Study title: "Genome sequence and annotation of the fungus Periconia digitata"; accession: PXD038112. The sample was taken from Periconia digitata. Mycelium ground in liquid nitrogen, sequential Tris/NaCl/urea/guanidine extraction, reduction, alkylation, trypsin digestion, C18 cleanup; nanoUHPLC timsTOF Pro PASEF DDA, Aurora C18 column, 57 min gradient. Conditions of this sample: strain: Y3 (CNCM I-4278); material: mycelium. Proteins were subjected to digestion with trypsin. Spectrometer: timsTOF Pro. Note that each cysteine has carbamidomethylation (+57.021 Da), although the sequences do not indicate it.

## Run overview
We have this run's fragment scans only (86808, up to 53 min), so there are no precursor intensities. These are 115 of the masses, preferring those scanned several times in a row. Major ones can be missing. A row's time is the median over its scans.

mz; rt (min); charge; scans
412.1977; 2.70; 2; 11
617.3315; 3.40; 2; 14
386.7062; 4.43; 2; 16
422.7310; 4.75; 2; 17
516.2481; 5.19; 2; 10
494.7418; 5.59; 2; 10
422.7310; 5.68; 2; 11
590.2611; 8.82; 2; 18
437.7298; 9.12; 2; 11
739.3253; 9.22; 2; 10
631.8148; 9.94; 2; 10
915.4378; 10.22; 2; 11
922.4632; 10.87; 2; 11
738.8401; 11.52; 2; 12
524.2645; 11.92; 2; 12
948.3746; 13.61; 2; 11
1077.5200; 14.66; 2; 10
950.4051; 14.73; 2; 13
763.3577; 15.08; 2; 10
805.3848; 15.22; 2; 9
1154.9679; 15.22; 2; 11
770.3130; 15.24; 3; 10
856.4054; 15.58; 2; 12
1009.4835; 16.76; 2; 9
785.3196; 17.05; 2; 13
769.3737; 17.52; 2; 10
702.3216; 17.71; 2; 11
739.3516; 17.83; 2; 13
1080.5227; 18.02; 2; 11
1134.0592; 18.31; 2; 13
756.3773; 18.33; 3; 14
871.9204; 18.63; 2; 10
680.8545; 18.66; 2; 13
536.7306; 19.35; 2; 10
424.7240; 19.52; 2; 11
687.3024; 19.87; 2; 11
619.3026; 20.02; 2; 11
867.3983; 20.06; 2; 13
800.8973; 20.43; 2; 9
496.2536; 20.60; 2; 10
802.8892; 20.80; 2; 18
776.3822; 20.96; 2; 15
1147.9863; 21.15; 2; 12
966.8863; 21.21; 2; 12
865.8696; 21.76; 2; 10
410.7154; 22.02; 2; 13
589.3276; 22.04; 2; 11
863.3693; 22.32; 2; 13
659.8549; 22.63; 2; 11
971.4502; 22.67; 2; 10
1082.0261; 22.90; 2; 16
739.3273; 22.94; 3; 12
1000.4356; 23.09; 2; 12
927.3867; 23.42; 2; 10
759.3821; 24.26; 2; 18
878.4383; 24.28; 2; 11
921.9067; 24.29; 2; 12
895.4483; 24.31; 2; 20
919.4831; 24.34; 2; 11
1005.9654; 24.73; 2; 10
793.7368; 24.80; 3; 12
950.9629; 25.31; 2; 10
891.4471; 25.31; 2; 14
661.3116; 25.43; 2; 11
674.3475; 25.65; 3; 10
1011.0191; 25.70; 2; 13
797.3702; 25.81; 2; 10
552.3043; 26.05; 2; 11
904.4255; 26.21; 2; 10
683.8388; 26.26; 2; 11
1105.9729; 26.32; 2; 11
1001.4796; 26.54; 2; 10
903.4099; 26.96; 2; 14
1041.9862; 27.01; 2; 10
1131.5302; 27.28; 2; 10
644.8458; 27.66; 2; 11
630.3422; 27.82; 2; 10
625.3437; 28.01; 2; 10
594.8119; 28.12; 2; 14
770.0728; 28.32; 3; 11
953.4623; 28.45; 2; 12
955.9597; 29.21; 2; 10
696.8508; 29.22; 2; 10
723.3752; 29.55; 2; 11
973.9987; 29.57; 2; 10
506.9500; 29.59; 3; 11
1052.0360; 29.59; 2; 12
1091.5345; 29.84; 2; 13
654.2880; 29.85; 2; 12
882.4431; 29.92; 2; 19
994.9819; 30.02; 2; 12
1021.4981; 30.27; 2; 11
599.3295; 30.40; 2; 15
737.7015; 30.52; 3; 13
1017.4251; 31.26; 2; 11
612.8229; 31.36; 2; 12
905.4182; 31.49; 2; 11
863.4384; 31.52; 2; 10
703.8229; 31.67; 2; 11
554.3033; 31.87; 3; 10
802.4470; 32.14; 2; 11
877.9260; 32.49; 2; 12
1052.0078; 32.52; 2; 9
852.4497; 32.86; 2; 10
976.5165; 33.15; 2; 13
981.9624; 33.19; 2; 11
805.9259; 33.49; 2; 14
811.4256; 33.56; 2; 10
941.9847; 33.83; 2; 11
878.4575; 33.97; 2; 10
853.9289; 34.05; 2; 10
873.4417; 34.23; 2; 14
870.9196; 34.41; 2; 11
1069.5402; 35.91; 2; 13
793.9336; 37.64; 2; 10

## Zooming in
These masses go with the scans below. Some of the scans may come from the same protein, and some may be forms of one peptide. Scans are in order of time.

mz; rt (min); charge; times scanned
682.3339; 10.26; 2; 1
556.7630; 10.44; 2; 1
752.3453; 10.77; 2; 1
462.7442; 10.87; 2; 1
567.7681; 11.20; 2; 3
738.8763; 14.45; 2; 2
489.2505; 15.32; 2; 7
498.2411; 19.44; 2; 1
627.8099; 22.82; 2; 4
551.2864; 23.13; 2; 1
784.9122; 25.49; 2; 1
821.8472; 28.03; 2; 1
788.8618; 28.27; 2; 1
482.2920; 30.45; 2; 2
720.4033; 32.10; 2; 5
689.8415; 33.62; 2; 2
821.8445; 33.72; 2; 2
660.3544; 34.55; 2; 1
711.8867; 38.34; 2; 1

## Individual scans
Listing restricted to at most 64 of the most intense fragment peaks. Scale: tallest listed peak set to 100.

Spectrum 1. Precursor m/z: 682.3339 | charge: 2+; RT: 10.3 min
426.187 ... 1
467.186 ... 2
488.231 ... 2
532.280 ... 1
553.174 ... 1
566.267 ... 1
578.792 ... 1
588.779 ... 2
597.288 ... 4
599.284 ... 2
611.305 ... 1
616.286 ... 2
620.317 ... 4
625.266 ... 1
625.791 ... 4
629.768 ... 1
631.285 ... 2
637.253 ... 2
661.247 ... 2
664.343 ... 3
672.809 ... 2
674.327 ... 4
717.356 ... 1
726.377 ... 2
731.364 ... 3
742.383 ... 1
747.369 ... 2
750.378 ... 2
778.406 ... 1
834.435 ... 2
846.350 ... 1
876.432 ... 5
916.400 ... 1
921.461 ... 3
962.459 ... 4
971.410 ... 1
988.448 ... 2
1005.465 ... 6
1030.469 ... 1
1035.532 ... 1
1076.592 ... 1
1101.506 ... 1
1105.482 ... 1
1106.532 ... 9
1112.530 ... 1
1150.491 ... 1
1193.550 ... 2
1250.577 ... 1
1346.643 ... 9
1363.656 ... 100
Suggested sequence: IGSTEQQGDSTLK
Confidence: 99%
Runners-up: none found
Source protein: MAP kinase kinase kinase (PDIGIT_LOCUS772, A0A9W4U1L4)
Peak annotations: 488.231 b5, 588.779 y11-NH3++, 597.288 y11++, 616.286 b6, 620.317 y6, 625.791 y12++, 731.364 y7-NH3, 876.432 y8, 916.400 b9, 988.448 y9-NH3, 1005.465 y9, 1106.532 y10, 1193.550 y11, 1250.577 y12, 1363.656 prec

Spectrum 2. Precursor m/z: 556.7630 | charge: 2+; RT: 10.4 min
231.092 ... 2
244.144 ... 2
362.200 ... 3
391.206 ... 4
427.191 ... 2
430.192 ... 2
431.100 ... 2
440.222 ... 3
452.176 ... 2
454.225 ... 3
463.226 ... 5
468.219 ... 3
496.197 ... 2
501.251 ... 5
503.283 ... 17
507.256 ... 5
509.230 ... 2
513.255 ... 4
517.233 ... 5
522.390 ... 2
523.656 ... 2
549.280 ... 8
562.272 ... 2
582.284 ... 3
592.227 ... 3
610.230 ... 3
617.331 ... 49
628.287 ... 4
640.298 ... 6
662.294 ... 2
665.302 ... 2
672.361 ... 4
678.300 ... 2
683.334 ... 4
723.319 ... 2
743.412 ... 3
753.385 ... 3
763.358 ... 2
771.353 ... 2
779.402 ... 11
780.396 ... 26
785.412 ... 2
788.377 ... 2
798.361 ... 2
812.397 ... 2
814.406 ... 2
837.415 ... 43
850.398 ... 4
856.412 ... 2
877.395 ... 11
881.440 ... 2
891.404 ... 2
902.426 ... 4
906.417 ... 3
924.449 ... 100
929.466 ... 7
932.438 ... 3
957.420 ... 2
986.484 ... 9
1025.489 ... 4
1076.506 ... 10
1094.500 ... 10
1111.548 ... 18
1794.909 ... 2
Suggested sequence: STSGYNINTR
Confidence: 99%
Runners-up: none found
Source protein: Proteasome subunit beta type (PDIGIT_LOCUS14953, A0A9W4URM3)
Peak annotations: 496.197 b5, 503.283 y4, 513.255 y9++, 592.227 b6-H2O, 610.230 b6, 617.331 y5, 723.319 b7, 763.358 y6-NH3, 780.396 y6, 837.415 y7, 924.449 y8, 1025.489 y9

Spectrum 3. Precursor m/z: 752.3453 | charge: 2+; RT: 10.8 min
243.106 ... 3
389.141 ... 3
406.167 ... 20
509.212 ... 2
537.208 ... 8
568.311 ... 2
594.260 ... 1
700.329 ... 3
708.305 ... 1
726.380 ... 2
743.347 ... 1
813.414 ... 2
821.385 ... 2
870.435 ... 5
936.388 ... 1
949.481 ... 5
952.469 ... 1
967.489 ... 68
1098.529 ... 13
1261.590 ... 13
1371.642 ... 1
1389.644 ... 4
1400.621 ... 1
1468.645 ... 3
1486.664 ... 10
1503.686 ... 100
Suggested sequence: NQYMPGSGTGHNLK
Confidence: 99%
Runners-up: none found
Source protein: Proteasome subunit beta type (PDIGIT_LOCUS14953, A0A9W4URM3)
Peak annotations: 243.106 b2, 389.141 b3-NH3, 406.167 b3, 509.212 a4, 537.208 b4, 568.311 y5, 726.380 y7, 743.347 prec-H2O++, 813.414 y8, 870.435 y9, 936.388 b9, 949.481 y10-H2O, 967.489 y10, 1098.529 y11, 1261.590 y12, 1371.642 y13-H2O, 1389.644 y13, 1503.686 prec

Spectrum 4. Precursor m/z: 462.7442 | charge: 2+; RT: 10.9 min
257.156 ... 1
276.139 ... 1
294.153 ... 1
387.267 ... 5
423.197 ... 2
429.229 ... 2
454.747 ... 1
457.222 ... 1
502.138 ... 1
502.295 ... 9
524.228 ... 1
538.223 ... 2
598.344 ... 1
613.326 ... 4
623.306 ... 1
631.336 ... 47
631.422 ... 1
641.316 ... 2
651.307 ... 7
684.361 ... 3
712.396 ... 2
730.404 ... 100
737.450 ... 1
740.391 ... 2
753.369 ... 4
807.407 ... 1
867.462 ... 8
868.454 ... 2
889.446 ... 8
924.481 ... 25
Suggested sequence: GHVEDLVR
Confidence: 99%
Runners-up: none found
Source protein: Proteasome subunit beta type (PDIGIT_LOCUS14953, A0A9W4URM3)
Peak annotations: 257.156 y2-NH3, 276.139 b3-H2O, 294.153 b3, 387.267 y3, 423.197 b4, 502.295 y4, 538.223 b5, 613.326 y5-H2O, 623.306 a6, 631.336 y5, 651.307 b6, 712.396 y6-H2O, 730.404 y6, 867.462 y7, 924.481 prec

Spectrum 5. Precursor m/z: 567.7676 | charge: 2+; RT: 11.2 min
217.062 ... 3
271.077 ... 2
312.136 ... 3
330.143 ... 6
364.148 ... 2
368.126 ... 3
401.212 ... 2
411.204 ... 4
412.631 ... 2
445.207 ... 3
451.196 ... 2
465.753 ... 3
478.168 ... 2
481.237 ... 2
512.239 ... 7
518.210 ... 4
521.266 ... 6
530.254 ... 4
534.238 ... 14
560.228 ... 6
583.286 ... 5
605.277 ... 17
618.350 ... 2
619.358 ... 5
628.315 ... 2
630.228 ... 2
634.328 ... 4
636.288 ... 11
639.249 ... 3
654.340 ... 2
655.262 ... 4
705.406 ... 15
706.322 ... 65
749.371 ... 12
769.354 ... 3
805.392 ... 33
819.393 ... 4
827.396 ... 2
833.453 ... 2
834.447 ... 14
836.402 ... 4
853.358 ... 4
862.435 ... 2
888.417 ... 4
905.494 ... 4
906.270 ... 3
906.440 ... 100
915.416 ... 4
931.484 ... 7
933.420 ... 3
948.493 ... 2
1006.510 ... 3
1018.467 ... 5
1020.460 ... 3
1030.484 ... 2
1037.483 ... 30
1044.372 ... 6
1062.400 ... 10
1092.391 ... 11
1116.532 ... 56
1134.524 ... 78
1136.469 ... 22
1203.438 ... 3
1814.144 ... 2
Suggested sequence: PMTVTACAQR
Confidence: 99%
Runners-up: none found
Source protein: Proteasome subunit beta type (PDIGIT_LOCUS14953, A0A9W4URM3)
Peak annotations: 312.136 b3-H2O, 330.143 b3, 411.204 b4-H2O, 445.207 y8-NH3++, 512.239 b5-H2O, 530.254 b5, 534.238 y4, 583.286 b6-H2O, 605.277 y5, 706.322 y6, 805.392 y7, 888.417 y8-H2O, 906.440 y8, 1020.460 y9-NH3, 1037.483 y9, 1134.524 prec

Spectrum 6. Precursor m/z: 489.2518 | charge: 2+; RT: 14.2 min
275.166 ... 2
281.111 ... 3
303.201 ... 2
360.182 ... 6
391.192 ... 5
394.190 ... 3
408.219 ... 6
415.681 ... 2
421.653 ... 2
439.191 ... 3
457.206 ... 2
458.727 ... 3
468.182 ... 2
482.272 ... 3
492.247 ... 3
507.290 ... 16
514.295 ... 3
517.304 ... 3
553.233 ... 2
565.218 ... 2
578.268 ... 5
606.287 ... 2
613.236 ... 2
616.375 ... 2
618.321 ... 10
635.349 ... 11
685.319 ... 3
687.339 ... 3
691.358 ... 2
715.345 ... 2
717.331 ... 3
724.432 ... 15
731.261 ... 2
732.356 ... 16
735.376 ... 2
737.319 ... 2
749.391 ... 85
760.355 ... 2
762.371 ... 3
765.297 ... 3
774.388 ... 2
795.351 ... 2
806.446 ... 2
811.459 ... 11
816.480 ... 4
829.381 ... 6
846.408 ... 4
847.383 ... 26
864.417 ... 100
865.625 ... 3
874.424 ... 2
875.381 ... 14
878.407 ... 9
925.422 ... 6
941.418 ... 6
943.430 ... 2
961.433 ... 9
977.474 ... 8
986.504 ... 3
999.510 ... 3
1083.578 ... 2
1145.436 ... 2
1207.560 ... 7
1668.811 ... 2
Suggested sequence: LDNQVNFK
Confidence: 99%
Runners-up: none found
Source protein: Proteasome subunit beta type (PDIGIT_LOCUS14953, A0A9W4URM3)
Peak annotations: 391.192 y3-NH3, 408.219 y3, 507.290 y4, 618.321 y5-NH3, 635.349 y5, 749.391 y6, 846.408 y7-H2O, 847.383 y7-NH3, 864.417 y7

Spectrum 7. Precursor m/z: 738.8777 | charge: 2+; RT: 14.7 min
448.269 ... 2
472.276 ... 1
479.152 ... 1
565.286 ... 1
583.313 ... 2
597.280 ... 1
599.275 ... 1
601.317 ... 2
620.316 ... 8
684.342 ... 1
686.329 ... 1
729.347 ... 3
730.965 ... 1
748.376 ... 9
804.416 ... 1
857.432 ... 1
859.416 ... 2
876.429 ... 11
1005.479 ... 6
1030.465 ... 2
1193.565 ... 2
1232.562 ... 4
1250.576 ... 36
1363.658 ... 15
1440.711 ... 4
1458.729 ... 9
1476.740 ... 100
Compared with scan 1, the neutral mass is about 113.09 Da heavier. Recurring here: that scan's y6, y8, y9, y11, y11++ and y12. Shifted by that mass: scan 1's b5 to 601.317 (b6 here).
Suggested sequence: LIGSTEQQGDSTLK
Confidence: 99%
Runners-up: none found
Source protein: MAP kinase kinase kinase (PDIGIT_LOCUS772, A0A9W4U1L4)
Peak annotations: 448.269 y4, 472.276 b5, 583.313 b6-H2O, 597.280 y11++, 601.317 b6, 620.316 y6, 748.376 y7, 857.432 b8, 859.416 y8-NH3, 876.429 y8, 1005.479 y9, 1193.565 y11, 1232.562 y12-H2O, 1250.576 y12, 1363.658 y13, 1476.740 prec

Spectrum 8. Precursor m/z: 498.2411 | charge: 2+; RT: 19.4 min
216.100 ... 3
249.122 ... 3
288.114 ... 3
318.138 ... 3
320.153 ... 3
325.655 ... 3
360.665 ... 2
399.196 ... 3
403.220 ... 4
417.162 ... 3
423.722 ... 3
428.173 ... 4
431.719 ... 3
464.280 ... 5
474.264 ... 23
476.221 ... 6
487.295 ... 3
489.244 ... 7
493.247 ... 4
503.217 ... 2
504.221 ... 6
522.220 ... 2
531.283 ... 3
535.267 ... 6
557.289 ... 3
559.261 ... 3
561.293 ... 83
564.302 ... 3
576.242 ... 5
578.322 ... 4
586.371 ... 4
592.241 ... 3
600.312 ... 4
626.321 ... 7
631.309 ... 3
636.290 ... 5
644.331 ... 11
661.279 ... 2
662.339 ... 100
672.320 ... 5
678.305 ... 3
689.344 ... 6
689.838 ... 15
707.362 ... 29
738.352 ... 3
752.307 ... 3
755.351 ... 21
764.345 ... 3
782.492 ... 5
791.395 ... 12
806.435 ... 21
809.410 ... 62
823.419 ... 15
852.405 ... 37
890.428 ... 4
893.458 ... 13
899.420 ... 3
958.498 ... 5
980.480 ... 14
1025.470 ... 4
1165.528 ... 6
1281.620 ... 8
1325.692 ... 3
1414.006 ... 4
Suggested sequence: DAFTSAVER
Confidence: 98%
Runners-up: none found
Source protein: Proteasome subunit beta type (PDIGIT_LOCUS14953, A0A9W4URM3)
Peak annotations: 249.122 FT internal, 403.220 y3, 431.719 y8-H2O++, 474.264 y4, 489.244 prec-H2O++, 522.220 b5, 561.293 y5, 644.331 y6-H2O, 662.339 y6, 791.395 y7-H2O, 809.410 y7

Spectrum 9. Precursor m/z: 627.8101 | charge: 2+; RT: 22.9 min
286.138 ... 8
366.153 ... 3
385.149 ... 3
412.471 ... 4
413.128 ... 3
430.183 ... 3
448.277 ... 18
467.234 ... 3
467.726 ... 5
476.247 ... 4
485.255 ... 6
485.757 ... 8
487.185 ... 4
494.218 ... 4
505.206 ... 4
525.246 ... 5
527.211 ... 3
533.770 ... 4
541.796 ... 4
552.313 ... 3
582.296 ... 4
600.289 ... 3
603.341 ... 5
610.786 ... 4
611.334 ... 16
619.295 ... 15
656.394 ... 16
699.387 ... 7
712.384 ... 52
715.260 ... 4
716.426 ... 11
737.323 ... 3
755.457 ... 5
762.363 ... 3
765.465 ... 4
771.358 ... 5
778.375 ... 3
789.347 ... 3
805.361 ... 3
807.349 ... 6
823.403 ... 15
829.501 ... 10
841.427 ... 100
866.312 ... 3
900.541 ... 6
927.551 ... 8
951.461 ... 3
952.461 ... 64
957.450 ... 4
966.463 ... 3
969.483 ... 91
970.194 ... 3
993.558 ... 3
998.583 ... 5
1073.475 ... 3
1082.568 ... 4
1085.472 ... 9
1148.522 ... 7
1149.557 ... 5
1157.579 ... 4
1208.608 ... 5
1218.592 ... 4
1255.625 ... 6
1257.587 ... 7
Suggested sequence: DGIQETYTSLK
Confidence: 99%
Runners-up: none found
Source protein: Proteasome subunit beta type (PDIGIT_LOCUS14953, A0A9W4URM3)
Peak annotations: 286.138 b3, 448.277 y4, 476.247 y8-H2O++, 611.334 y5, 619.295 prec-NH3++, 712.384 y6, 789.347 b7-H2O, 807.349 b7, 841.427 y7, 952.461 y8-NH3, 969.483 y8, 1082.568 y9

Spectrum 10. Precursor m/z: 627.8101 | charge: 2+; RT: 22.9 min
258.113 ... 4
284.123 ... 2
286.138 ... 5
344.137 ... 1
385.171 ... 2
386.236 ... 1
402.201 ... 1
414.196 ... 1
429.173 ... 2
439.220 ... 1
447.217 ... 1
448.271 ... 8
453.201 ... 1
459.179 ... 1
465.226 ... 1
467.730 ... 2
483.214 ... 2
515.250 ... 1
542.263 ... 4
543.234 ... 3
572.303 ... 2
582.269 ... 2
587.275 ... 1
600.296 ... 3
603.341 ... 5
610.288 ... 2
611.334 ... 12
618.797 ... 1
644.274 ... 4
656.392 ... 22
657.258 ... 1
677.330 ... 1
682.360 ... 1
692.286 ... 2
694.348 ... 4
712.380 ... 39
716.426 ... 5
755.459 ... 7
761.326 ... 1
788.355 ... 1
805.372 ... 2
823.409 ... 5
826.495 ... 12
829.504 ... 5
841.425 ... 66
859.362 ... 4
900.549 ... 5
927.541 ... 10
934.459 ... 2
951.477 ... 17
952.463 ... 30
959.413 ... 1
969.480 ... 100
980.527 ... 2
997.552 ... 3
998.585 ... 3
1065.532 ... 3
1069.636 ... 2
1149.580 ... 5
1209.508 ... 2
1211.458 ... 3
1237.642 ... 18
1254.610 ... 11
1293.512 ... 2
Same precursor as scan 9 and at about the same time. Recurring here: scan 9's b3, y4, y5, y6, y7 and y8.
Suggested sequence: DGIQETYTSLK
Confidence: 99%
Runners-up: none found
Source protein: Proteasome subunit beta type (PDIGIT_LOCUS14953, A0A9W4URM3)
Peak annotations: 286.138 b3, 414.196 b4, 448.271 y4, 543.234 b5, 611.334 y5, 618.797 prec-H2O++, 644.274 b6, 712.380 y6, 823.409 y7-H2O, 841.425 y7, 951.477 y8-H2O, 952.463 y8-NH3, 969.480 y8, 1065.532 y9-NH3, 1254.610 prec
Another precursor seems to contribute: GEAATAVPALVEK, 2+, precursor 628.34. Ions: 600.296 b7, 656.392 y6, 755.459 y7, 826.495 y8, 927.541 y9, 980.527 b11, 998.585 y10

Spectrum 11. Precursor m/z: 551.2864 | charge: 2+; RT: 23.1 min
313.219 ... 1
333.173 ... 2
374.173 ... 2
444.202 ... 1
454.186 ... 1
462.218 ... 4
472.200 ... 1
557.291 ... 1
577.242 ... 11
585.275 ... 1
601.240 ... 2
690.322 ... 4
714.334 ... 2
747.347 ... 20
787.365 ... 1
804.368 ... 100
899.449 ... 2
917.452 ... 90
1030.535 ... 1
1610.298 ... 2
Suggested sequence: AILGGLDEEGK
Confidence: 99%
Runners-up: none found
Source protein: Proteasome subunit beta type (PDIGIT_LOCUS14953, A0A9W4URM3)
Peak annotations: 333.173 y3, 374.173 y7++, 444.202 y4-H2O, 462.218 y4, 577.242 y5, 690.322 y6, 747.347 y7, 804.368 y8, 899.449 y9-H2O, 917.452 y9, 1030.535 y10

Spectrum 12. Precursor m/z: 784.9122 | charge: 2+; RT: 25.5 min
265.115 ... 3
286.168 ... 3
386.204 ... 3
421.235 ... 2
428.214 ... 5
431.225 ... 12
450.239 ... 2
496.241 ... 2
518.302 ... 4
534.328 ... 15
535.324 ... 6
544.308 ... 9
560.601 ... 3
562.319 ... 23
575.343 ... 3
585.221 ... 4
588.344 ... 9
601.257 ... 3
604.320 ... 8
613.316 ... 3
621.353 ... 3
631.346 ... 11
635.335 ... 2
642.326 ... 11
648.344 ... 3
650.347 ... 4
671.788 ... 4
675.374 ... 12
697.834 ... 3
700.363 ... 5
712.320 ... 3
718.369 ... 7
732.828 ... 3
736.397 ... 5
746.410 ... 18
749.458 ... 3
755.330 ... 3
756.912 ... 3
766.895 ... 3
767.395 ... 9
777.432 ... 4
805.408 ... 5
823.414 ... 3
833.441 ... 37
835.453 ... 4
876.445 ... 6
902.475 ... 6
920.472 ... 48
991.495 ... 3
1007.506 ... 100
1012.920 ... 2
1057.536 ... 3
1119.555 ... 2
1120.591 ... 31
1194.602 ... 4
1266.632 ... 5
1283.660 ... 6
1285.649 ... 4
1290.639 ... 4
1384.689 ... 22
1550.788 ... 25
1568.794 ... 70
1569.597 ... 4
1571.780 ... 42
Suggested sequence: ALTYLSSSASNVTVR
Confidence: 99%
Runners-up: none found
Source protein: MAP kinase kinase kinase (PDIGIT_LOCUS772, A0A9W4U1L4)
Peak annotations: 265.115 TY internal, 431.225 b4-H2O, 534.328 a5, 544.308 b5-H2O, 562.319 b5, 588.344 y5, 631.346 b6-H2O, 642.326 y12++, 675.374 y6, 718.369 b7-H2O, 746.410 y7, 805.408 b8-H2O, 823.414 b8, 833.441 y8, 876.445 b9-H2O, 902.475 y9-H2O, 920.472 y9, 1007.506 y10, 1120.591 y11, 1194.602 b12, 1266.632 y12-NH3, 1283.660 y12, 1384.689 y13

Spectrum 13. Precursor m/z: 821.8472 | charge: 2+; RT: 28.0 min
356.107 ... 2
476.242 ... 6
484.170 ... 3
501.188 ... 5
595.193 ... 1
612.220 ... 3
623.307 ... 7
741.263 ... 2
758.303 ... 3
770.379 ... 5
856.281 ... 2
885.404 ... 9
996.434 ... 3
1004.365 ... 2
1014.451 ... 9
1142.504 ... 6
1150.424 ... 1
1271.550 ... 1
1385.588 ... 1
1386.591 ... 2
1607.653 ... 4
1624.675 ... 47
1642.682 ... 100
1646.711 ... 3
Suggested sequence: QENEQEDFFSDVR
Confidence: 99%
Runners-up: none found
Source protein: MAP kinase kinase kinase (PDIGIT_LOCUS772, A0A9W4U1L4)
Peak annotations: 476.242 y4, 484.170 b4-NH3, 501.188 b4, 612.220 b5-NH3, 623.307 y5, 741.263 b6-NH3, 758.303 b6, 770.379 y6, 856.281 b7-NH3, 885.404 y7, 996.434 y8-H2O, 1014.451 y8, 1142.504 y9, 1150.424 b9-NH3, 1271.550 y10, 1385.588 y11, 1386.591 y11 iso1, 1642.682 prec

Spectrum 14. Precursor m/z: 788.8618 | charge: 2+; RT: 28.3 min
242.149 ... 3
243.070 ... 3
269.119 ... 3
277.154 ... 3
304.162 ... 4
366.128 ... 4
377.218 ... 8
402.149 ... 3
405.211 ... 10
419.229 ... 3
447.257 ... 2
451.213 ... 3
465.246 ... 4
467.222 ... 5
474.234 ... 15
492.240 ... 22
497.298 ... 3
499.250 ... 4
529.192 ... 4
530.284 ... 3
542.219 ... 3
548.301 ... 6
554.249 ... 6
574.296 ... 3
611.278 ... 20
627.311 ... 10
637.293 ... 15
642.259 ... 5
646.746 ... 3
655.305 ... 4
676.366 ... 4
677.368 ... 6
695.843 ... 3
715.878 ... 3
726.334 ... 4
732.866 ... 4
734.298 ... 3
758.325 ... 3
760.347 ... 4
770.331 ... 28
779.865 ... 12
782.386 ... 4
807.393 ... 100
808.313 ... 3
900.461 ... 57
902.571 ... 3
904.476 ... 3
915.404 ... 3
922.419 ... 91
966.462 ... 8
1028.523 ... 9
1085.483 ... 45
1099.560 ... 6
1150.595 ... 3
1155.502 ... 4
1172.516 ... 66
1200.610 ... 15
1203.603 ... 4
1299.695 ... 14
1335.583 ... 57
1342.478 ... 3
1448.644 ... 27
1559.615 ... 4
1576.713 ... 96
Suggested sequence: GALYSYDPVGSYER
Confidence: 99%
Runners-up: none found
Source protein: Proteasome subunit beta type (PDIGIT_LOCUS14953, A0A9W4URM3)
Peak annotations: 242.149 b3, 304.162 y2, 366.128 SYD internal, 377.218 a4, 405.211 b4, 467.222 y3, 474.234 b5-H2O, 492.240 b5, 529.192 YSYD internal, 554.249 y4, 611.278 y5, 627.311 a6, 637.293 b6-H2O, 655.305 b6, 760.347 y13++, 770.331 b7, 779.865 prec-H2O++, 807.393 y7, 922.419 y8, 966.462 b9, 1085.483 y9, 1155.502 y10-NH3, 1172.516 y10, 1335.583 y11, 1448.644 y12, 1576.713 prec
Another precursor seems to contribute: LYVTAQPLDEEVAK, 2+, precursor 788.41. Ions: 277.154 b2, 548.301 b5, 676.366 b6, 900.461 y8, 1028.523 y9, 1099.560 y10, 1200.610 y11

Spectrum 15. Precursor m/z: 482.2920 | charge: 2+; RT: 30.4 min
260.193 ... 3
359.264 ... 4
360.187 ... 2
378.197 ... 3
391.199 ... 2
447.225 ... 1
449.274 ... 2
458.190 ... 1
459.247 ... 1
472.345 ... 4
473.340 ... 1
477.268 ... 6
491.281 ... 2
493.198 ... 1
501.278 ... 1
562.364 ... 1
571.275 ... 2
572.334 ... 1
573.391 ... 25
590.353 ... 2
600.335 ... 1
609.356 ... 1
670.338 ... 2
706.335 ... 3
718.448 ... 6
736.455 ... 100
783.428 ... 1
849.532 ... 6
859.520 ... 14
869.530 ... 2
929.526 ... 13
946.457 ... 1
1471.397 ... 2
Suggested sequence: NIYTLVLK
Confidence: 99%
Runners-up: none found
Source protein: 60S ribosomal protein L38 (PDIGIT_LOCUS15236, A0A9W4XRX9)
Peak annotations: 260.193 y2, 359.264 y3, 360.187 IYT-H2O internal, 378.197 IYT internal, 391.199 b3, 472.345 y4, 477.268 YTLV internal, 491.281 IYTL internal, 573.391 y5, 718.448 y6-H2O, 736.455 y6, 849.532 y7

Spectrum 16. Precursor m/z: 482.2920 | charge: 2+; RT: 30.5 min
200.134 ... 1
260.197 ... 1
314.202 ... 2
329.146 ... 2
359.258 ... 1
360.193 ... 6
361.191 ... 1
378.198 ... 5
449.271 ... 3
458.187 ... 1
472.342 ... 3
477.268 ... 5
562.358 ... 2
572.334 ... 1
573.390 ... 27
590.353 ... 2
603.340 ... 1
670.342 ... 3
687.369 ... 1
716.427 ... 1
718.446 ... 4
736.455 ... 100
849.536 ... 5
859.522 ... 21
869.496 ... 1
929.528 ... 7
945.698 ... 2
Same precursor as scan 15 and at about the same time. Recurring here: scan 15's y2, y3, y4, y5, y6 and y7.
Suggested sequence: NIYTLVLK
Confidence: 99%
Runners-up: none found
Source protein: 60S ribosomal protein L38 (PDIGIT_LOCUS15236, A0A9W4XRX9)
Peak annotations: 200.134 a2, 260.197 y2, 314.202 TLV internal, 359.258 y3, 378.198 IYT internal, 472.342 y4, 477.268 YTLV internal, 573.390 y5, 687.369 b6-NH3, 718.446 y6-H2O, 736.455 y6, 849.536 y7

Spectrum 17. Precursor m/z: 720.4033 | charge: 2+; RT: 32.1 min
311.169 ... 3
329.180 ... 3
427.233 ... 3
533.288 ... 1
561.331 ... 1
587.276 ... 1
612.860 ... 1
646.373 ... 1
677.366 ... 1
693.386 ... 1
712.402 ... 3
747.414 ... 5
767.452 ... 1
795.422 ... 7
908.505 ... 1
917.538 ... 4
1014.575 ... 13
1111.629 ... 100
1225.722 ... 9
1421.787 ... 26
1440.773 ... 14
Suggested sequence: QSLPPGLTITDIGK
Confidence: 99%
Runners-up: none found
Source protein: 60S ribosomal protein L38 (PDIGIT_LOCUS15236, A0A9W4XRX9)
Peak annotations: 311.169 b3-H2O, 329.180 b3, 533.288 y5, 612.860 y12++, 646.373 y6, 693.386 b7, 747.414 y7, 1014.575 y10, 1111.629 y11

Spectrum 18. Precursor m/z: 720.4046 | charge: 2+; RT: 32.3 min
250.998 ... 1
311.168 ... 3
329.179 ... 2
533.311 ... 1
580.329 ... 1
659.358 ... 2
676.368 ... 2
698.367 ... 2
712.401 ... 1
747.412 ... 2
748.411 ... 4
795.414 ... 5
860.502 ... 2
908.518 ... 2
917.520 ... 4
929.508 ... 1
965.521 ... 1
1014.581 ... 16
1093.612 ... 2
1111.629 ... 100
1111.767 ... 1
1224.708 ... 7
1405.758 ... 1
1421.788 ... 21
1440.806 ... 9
Same precursor as scan 17 and at about the same time. Shared peaks include scan 17's b3, y7, y10 and y11.
Suggested sequence: QSLPPGLTITDIGK
Confidence: 90%
Runners-up: none found
Source protein: 60S ribosomal protein L38 (PDIGIT_LOCUS15236, A0A9W4XRX9)
Peak annotations: 311.168 b3-H2O, 329.179 b3, 676.368 b7-NH3, 747.412 y7, 860.502 y8, 917.520 y9, 1014.581 y10, 1093.612 y11-H2O, 1111.629 y11, 1224.708 y12

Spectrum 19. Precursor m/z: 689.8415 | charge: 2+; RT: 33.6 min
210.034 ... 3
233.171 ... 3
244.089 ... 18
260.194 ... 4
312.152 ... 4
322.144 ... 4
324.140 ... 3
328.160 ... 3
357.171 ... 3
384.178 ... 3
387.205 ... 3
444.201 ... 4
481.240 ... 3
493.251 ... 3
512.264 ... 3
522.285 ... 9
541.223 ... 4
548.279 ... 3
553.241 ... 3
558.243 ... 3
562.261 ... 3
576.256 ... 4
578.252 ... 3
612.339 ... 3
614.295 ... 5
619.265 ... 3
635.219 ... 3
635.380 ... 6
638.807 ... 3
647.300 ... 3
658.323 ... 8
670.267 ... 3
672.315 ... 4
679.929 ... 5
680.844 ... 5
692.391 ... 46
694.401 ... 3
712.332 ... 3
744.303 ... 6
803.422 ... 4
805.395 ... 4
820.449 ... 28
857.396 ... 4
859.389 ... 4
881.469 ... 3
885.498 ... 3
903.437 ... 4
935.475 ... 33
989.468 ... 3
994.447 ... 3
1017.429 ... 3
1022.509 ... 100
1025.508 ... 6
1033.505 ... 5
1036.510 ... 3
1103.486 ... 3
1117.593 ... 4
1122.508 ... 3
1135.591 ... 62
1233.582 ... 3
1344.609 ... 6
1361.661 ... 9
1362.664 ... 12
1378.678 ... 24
Suggested sequence: DQLSDQGIDFLK
Confidence: 99%
Runners-up: none found
Source protein: MAP kinase kinase kinase (PDIGIT_LOCUS772, A0A9W4U1L4)
Peak annotations: 244.089 b2, 260.194 y2, 357.171 b3, 444.201 b4, 522.285 y4, 541.223 b5-H2O, 635.380 y5, 670.267 b6-NH3, 680.844 prec-H2O++, 692.391 y6, 744.303 b7, 803.422 y7-NH3, 820.449 y7, 857.396 b8, 935.475 y8, 1022.509 y9, 1117.593 y10-H2O, 1135.591 y10, 1378.678 prec

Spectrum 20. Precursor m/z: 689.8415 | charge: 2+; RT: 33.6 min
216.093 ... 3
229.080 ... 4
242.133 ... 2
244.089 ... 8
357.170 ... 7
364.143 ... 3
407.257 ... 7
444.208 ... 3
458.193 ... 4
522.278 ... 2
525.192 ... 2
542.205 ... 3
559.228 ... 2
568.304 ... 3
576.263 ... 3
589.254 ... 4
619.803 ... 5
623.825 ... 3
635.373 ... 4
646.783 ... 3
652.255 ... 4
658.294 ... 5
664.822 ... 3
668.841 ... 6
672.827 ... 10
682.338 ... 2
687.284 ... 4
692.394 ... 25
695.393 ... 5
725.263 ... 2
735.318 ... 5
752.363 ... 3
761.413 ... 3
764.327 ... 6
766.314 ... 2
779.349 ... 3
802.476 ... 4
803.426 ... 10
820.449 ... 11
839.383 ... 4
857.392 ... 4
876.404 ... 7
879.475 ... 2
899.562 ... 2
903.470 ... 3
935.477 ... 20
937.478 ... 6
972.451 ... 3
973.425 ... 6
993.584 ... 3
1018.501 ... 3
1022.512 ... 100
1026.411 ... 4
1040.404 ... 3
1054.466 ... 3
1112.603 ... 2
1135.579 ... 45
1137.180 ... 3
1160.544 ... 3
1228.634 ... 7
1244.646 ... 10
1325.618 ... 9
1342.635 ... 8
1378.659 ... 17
The same precursor as scan 19 and at about the same time. Recurring here: scan 19's b8, y4, y5, y6, y7, y8, y9 and y10.
Suggested sequence: DQLSDQGIDFLK
Confidence: 99%
Runners-up: none found
Source protein: MAP kinase kinase kinase (PDIGIT_LOCUS772, A0A9W4U1L4)
Peak annotations: 216.093 a2, 244.089 b2, 357.170 b3, 407.257 y3, 444.208 b4, 522.278 y4, 542.205 b5-NH3, 559.228 b5, 568.304 y10++, 623.825 y11-NH3++, 635.373 y5, 687.284 b6, 692.394 y6, 803.426 y7-NH3, 820.449 y7, 839.383 b8-H2O, 857.392 b8, 935.477 y8, 1022.512 y9, 1135.579 y10

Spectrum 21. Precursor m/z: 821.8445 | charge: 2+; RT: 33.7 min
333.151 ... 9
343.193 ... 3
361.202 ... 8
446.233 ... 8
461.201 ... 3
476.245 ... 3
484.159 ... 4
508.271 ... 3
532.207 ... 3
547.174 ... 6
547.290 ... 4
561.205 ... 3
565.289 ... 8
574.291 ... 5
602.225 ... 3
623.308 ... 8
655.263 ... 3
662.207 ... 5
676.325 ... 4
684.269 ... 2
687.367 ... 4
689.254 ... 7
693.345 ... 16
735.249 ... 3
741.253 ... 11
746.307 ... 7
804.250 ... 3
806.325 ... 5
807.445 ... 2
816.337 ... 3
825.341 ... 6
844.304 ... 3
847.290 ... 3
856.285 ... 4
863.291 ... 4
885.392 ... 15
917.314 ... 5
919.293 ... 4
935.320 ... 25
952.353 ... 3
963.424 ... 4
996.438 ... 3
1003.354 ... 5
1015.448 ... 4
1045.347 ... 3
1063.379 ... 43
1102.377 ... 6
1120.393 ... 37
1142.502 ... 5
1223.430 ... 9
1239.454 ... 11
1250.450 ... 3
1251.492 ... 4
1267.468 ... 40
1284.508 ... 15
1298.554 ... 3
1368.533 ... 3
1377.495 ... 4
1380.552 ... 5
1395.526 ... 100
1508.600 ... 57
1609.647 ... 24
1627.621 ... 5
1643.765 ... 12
The same precursor as scan 13, but 6 min later. Recurring here: scan 13's y4, y5 and y9.
Suggested sequence: QENEQEDFFSDVR
Confidence: 90%
Runners-up: none found
Source protein: MAP kinase kinase kinase (PDIGIT_LOCUS772, A0A9W4U1L4)
Peak annotations: 476.245 y4, 484.159 b4-NH3, 623.308 y5, 856.285 b7-NH3, 996.438 y8-H2O, 1003.354 b8-NH3, 1142.502 y9

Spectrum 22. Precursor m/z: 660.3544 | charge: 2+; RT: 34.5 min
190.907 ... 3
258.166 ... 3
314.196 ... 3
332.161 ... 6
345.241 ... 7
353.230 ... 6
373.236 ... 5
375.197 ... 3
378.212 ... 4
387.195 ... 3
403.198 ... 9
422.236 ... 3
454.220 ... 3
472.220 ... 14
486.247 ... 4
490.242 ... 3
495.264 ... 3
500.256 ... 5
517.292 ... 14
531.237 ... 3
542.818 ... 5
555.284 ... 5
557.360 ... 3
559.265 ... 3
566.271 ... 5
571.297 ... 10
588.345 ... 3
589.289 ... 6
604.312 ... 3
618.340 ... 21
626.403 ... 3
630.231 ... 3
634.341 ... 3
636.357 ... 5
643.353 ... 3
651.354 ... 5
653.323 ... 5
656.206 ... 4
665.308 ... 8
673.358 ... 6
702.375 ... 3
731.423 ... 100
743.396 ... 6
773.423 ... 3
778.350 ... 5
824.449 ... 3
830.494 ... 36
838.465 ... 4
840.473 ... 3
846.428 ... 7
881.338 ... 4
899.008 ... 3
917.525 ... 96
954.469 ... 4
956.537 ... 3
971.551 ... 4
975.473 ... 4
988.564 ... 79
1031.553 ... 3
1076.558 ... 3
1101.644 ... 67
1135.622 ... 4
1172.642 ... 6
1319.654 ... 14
Suggested sequence: SMLASVLTGDVVK
Confidence: 99%
Runners-up: none found
Source protein: MAP kinase kinase kinase (PDIGIT_LOCUS772, A0A9W4U1L4)
Peak annotations: 332.161 b3, 403.198 b4, 472.220 b5-H2O, 517.292 y5, 542.818 y11-NH3++, 589.289 b6, 618.340 y6, 651.354 prec-H2O++, 702.375 b7, 731.423 y7, 830.494 y8, 917.525 y9, 975.473 b10, 988.564 y10, 1101.644 y11

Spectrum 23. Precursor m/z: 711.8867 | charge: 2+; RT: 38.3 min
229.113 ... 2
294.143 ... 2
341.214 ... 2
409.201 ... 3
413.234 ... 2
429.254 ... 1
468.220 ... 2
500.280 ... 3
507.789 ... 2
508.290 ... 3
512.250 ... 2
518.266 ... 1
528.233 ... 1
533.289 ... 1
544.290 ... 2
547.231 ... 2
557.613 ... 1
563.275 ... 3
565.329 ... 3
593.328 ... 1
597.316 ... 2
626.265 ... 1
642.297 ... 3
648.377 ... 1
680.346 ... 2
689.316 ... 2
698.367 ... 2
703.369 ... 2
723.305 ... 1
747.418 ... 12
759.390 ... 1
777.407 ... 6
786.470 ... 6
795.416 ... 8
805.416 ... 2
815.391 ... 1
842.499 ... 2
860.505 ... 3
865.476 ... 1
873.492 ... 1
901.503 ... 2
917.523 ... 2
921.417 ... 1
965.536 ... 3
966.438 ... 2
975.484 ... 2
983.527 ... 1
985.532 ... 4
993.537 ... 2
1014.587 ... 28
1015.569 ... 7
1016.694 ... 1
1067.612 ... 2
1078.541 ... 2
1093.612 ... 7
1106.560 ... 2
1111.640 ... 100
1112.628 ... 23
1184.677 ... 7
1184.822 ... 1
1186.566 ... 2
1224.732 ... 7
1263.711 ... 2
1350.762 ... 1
Compared with scan 17, this peptide measures about 17.03 Da lighter. Shared peaks include scan 17's y5, y7, y10 and y11.
Suggested sequence: [Gln->pyro-Glu]-QSLPPGLTITDIGK
Confidence: 99%
Runners-up: none found
Source protein: 60S ribosomal protein L38 (PDIGIT_LOCUS15236, A0A9W4XRX9)
Peak annotations: 294.143 b3-H2O, 409.201 b4, 507.789 y10++, 533.289 y5, 563.275 b6, 703.369 prec-NH3++, 747.418 y7, 759.390 b8-H2O, 777.407 b8, 842.499 y8-H2O, 860.505 y8, 917.523 y9, 1014.587 y10, 1093.612 y11-H2O, 1106.560 b11, 1111.640 y11, 1224.732 y12

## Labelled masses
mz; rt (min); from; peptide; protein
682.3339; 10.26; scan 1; IGSTEQQGDSTLK; MAP kinase kinase kinase (A0A9W4U1L4)
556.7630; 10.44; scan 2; STSGYNINTR; Proteasome subunit beta type (A0A9W4URM3)
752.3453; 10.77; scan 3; NQYMPGSGTGHNLK; Proteasome subunit beta type (A0A9W4URM3)
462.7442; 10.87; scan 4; GHVEDLVR; Proteasome subunit beta type (A0A9W4URM3)
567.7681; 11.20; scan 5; PMTVTACAQR; Proteasome subunit beta type (A0A9W4URM3)
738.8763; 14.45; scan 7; LIGSTEQQGDSTLK; MAP kinase kinase kinase (A0A9W4U1L4)
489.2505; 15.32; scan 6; LDNQVNFK; Proteasome subunit beta type (A0A9W4URM3)
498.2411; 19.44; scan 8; DAFTSAVER; Proteasome subunit beta type (A0A9W4URM3)
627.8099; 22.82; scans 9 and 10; DGIQETYTSLK; Proteasome subunit beta type (A0A9W4URM3)
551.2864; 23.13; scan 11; AILGGLDEEGK; Proteasome subunit beta type (A0A9W4URM3)
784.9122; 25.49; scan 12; ALTYLSSSASNVTVR; MAP kinase kinase kinase (A0A9W4U1L4)
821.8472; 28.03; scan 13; QENEQEDFFSDVR; MAP kinase kinase kinase (A0A9W4U1L4)
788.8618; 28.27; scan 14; GALYSYDPVGSYER; Proteasome subunit beta type (A0A9W4URM3)
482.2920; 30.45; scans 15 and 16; NIYTLVLK; 60S ribosomal protein L38 (A0A9W4XRX9)
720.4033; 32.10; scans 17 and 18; QSLPPGLTITDIGK; 60S ribosomal protein L38 (A0A9W4XRX9)
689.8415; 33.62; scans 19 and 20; DQLSDQGIDFLK; MAP kinase kinase kinase (A0A9W4U1L4)
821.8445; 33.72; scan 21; QENEQEDFFSDVR; MAP kinase kinase kinase (A0A9W4U1L4)
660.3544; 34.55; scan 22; SMLASVLTGDVVK; MAP kinase kinase kinase (A0A9W4U1L4)
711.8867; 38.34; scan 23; [Gln->pyro-Glu]-QSLPPGLTITDIGK; 60S ribosomal protein L38 (A0A9W4XRX9)

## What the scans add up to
- Scans 1, 7, 12, 13, 19, 20, 21 and 22: 6 peptides of MAP kinase kinase kinase (PDIGIT_LOCUS772, A0A9W4U1L4). These scans cover residues 166-178, 241-253, 259-272, 1028-1042 and 1281-1292 of its 1351 residues.
- Scans 2, 3, 4, 5, 6, 8, 9, 10, 11 and 14: 9 peptides of Proteasome subunit beta type (PDIGIT_LOCUS14953, A0A9W4URM3). These scans cover residues 61-70, 122-131, 148-172, 189-210, 220-236 and 252-262 of its 264 residues.
- Scans 15, 16, 17, 18 and 23: 2 peptides of 60S ribosomal protein L38 (PDIGIT_LOCUS15236, A0A9W4XRX9). These scans cover residues 117-124 and 134-147 of its 155 residues.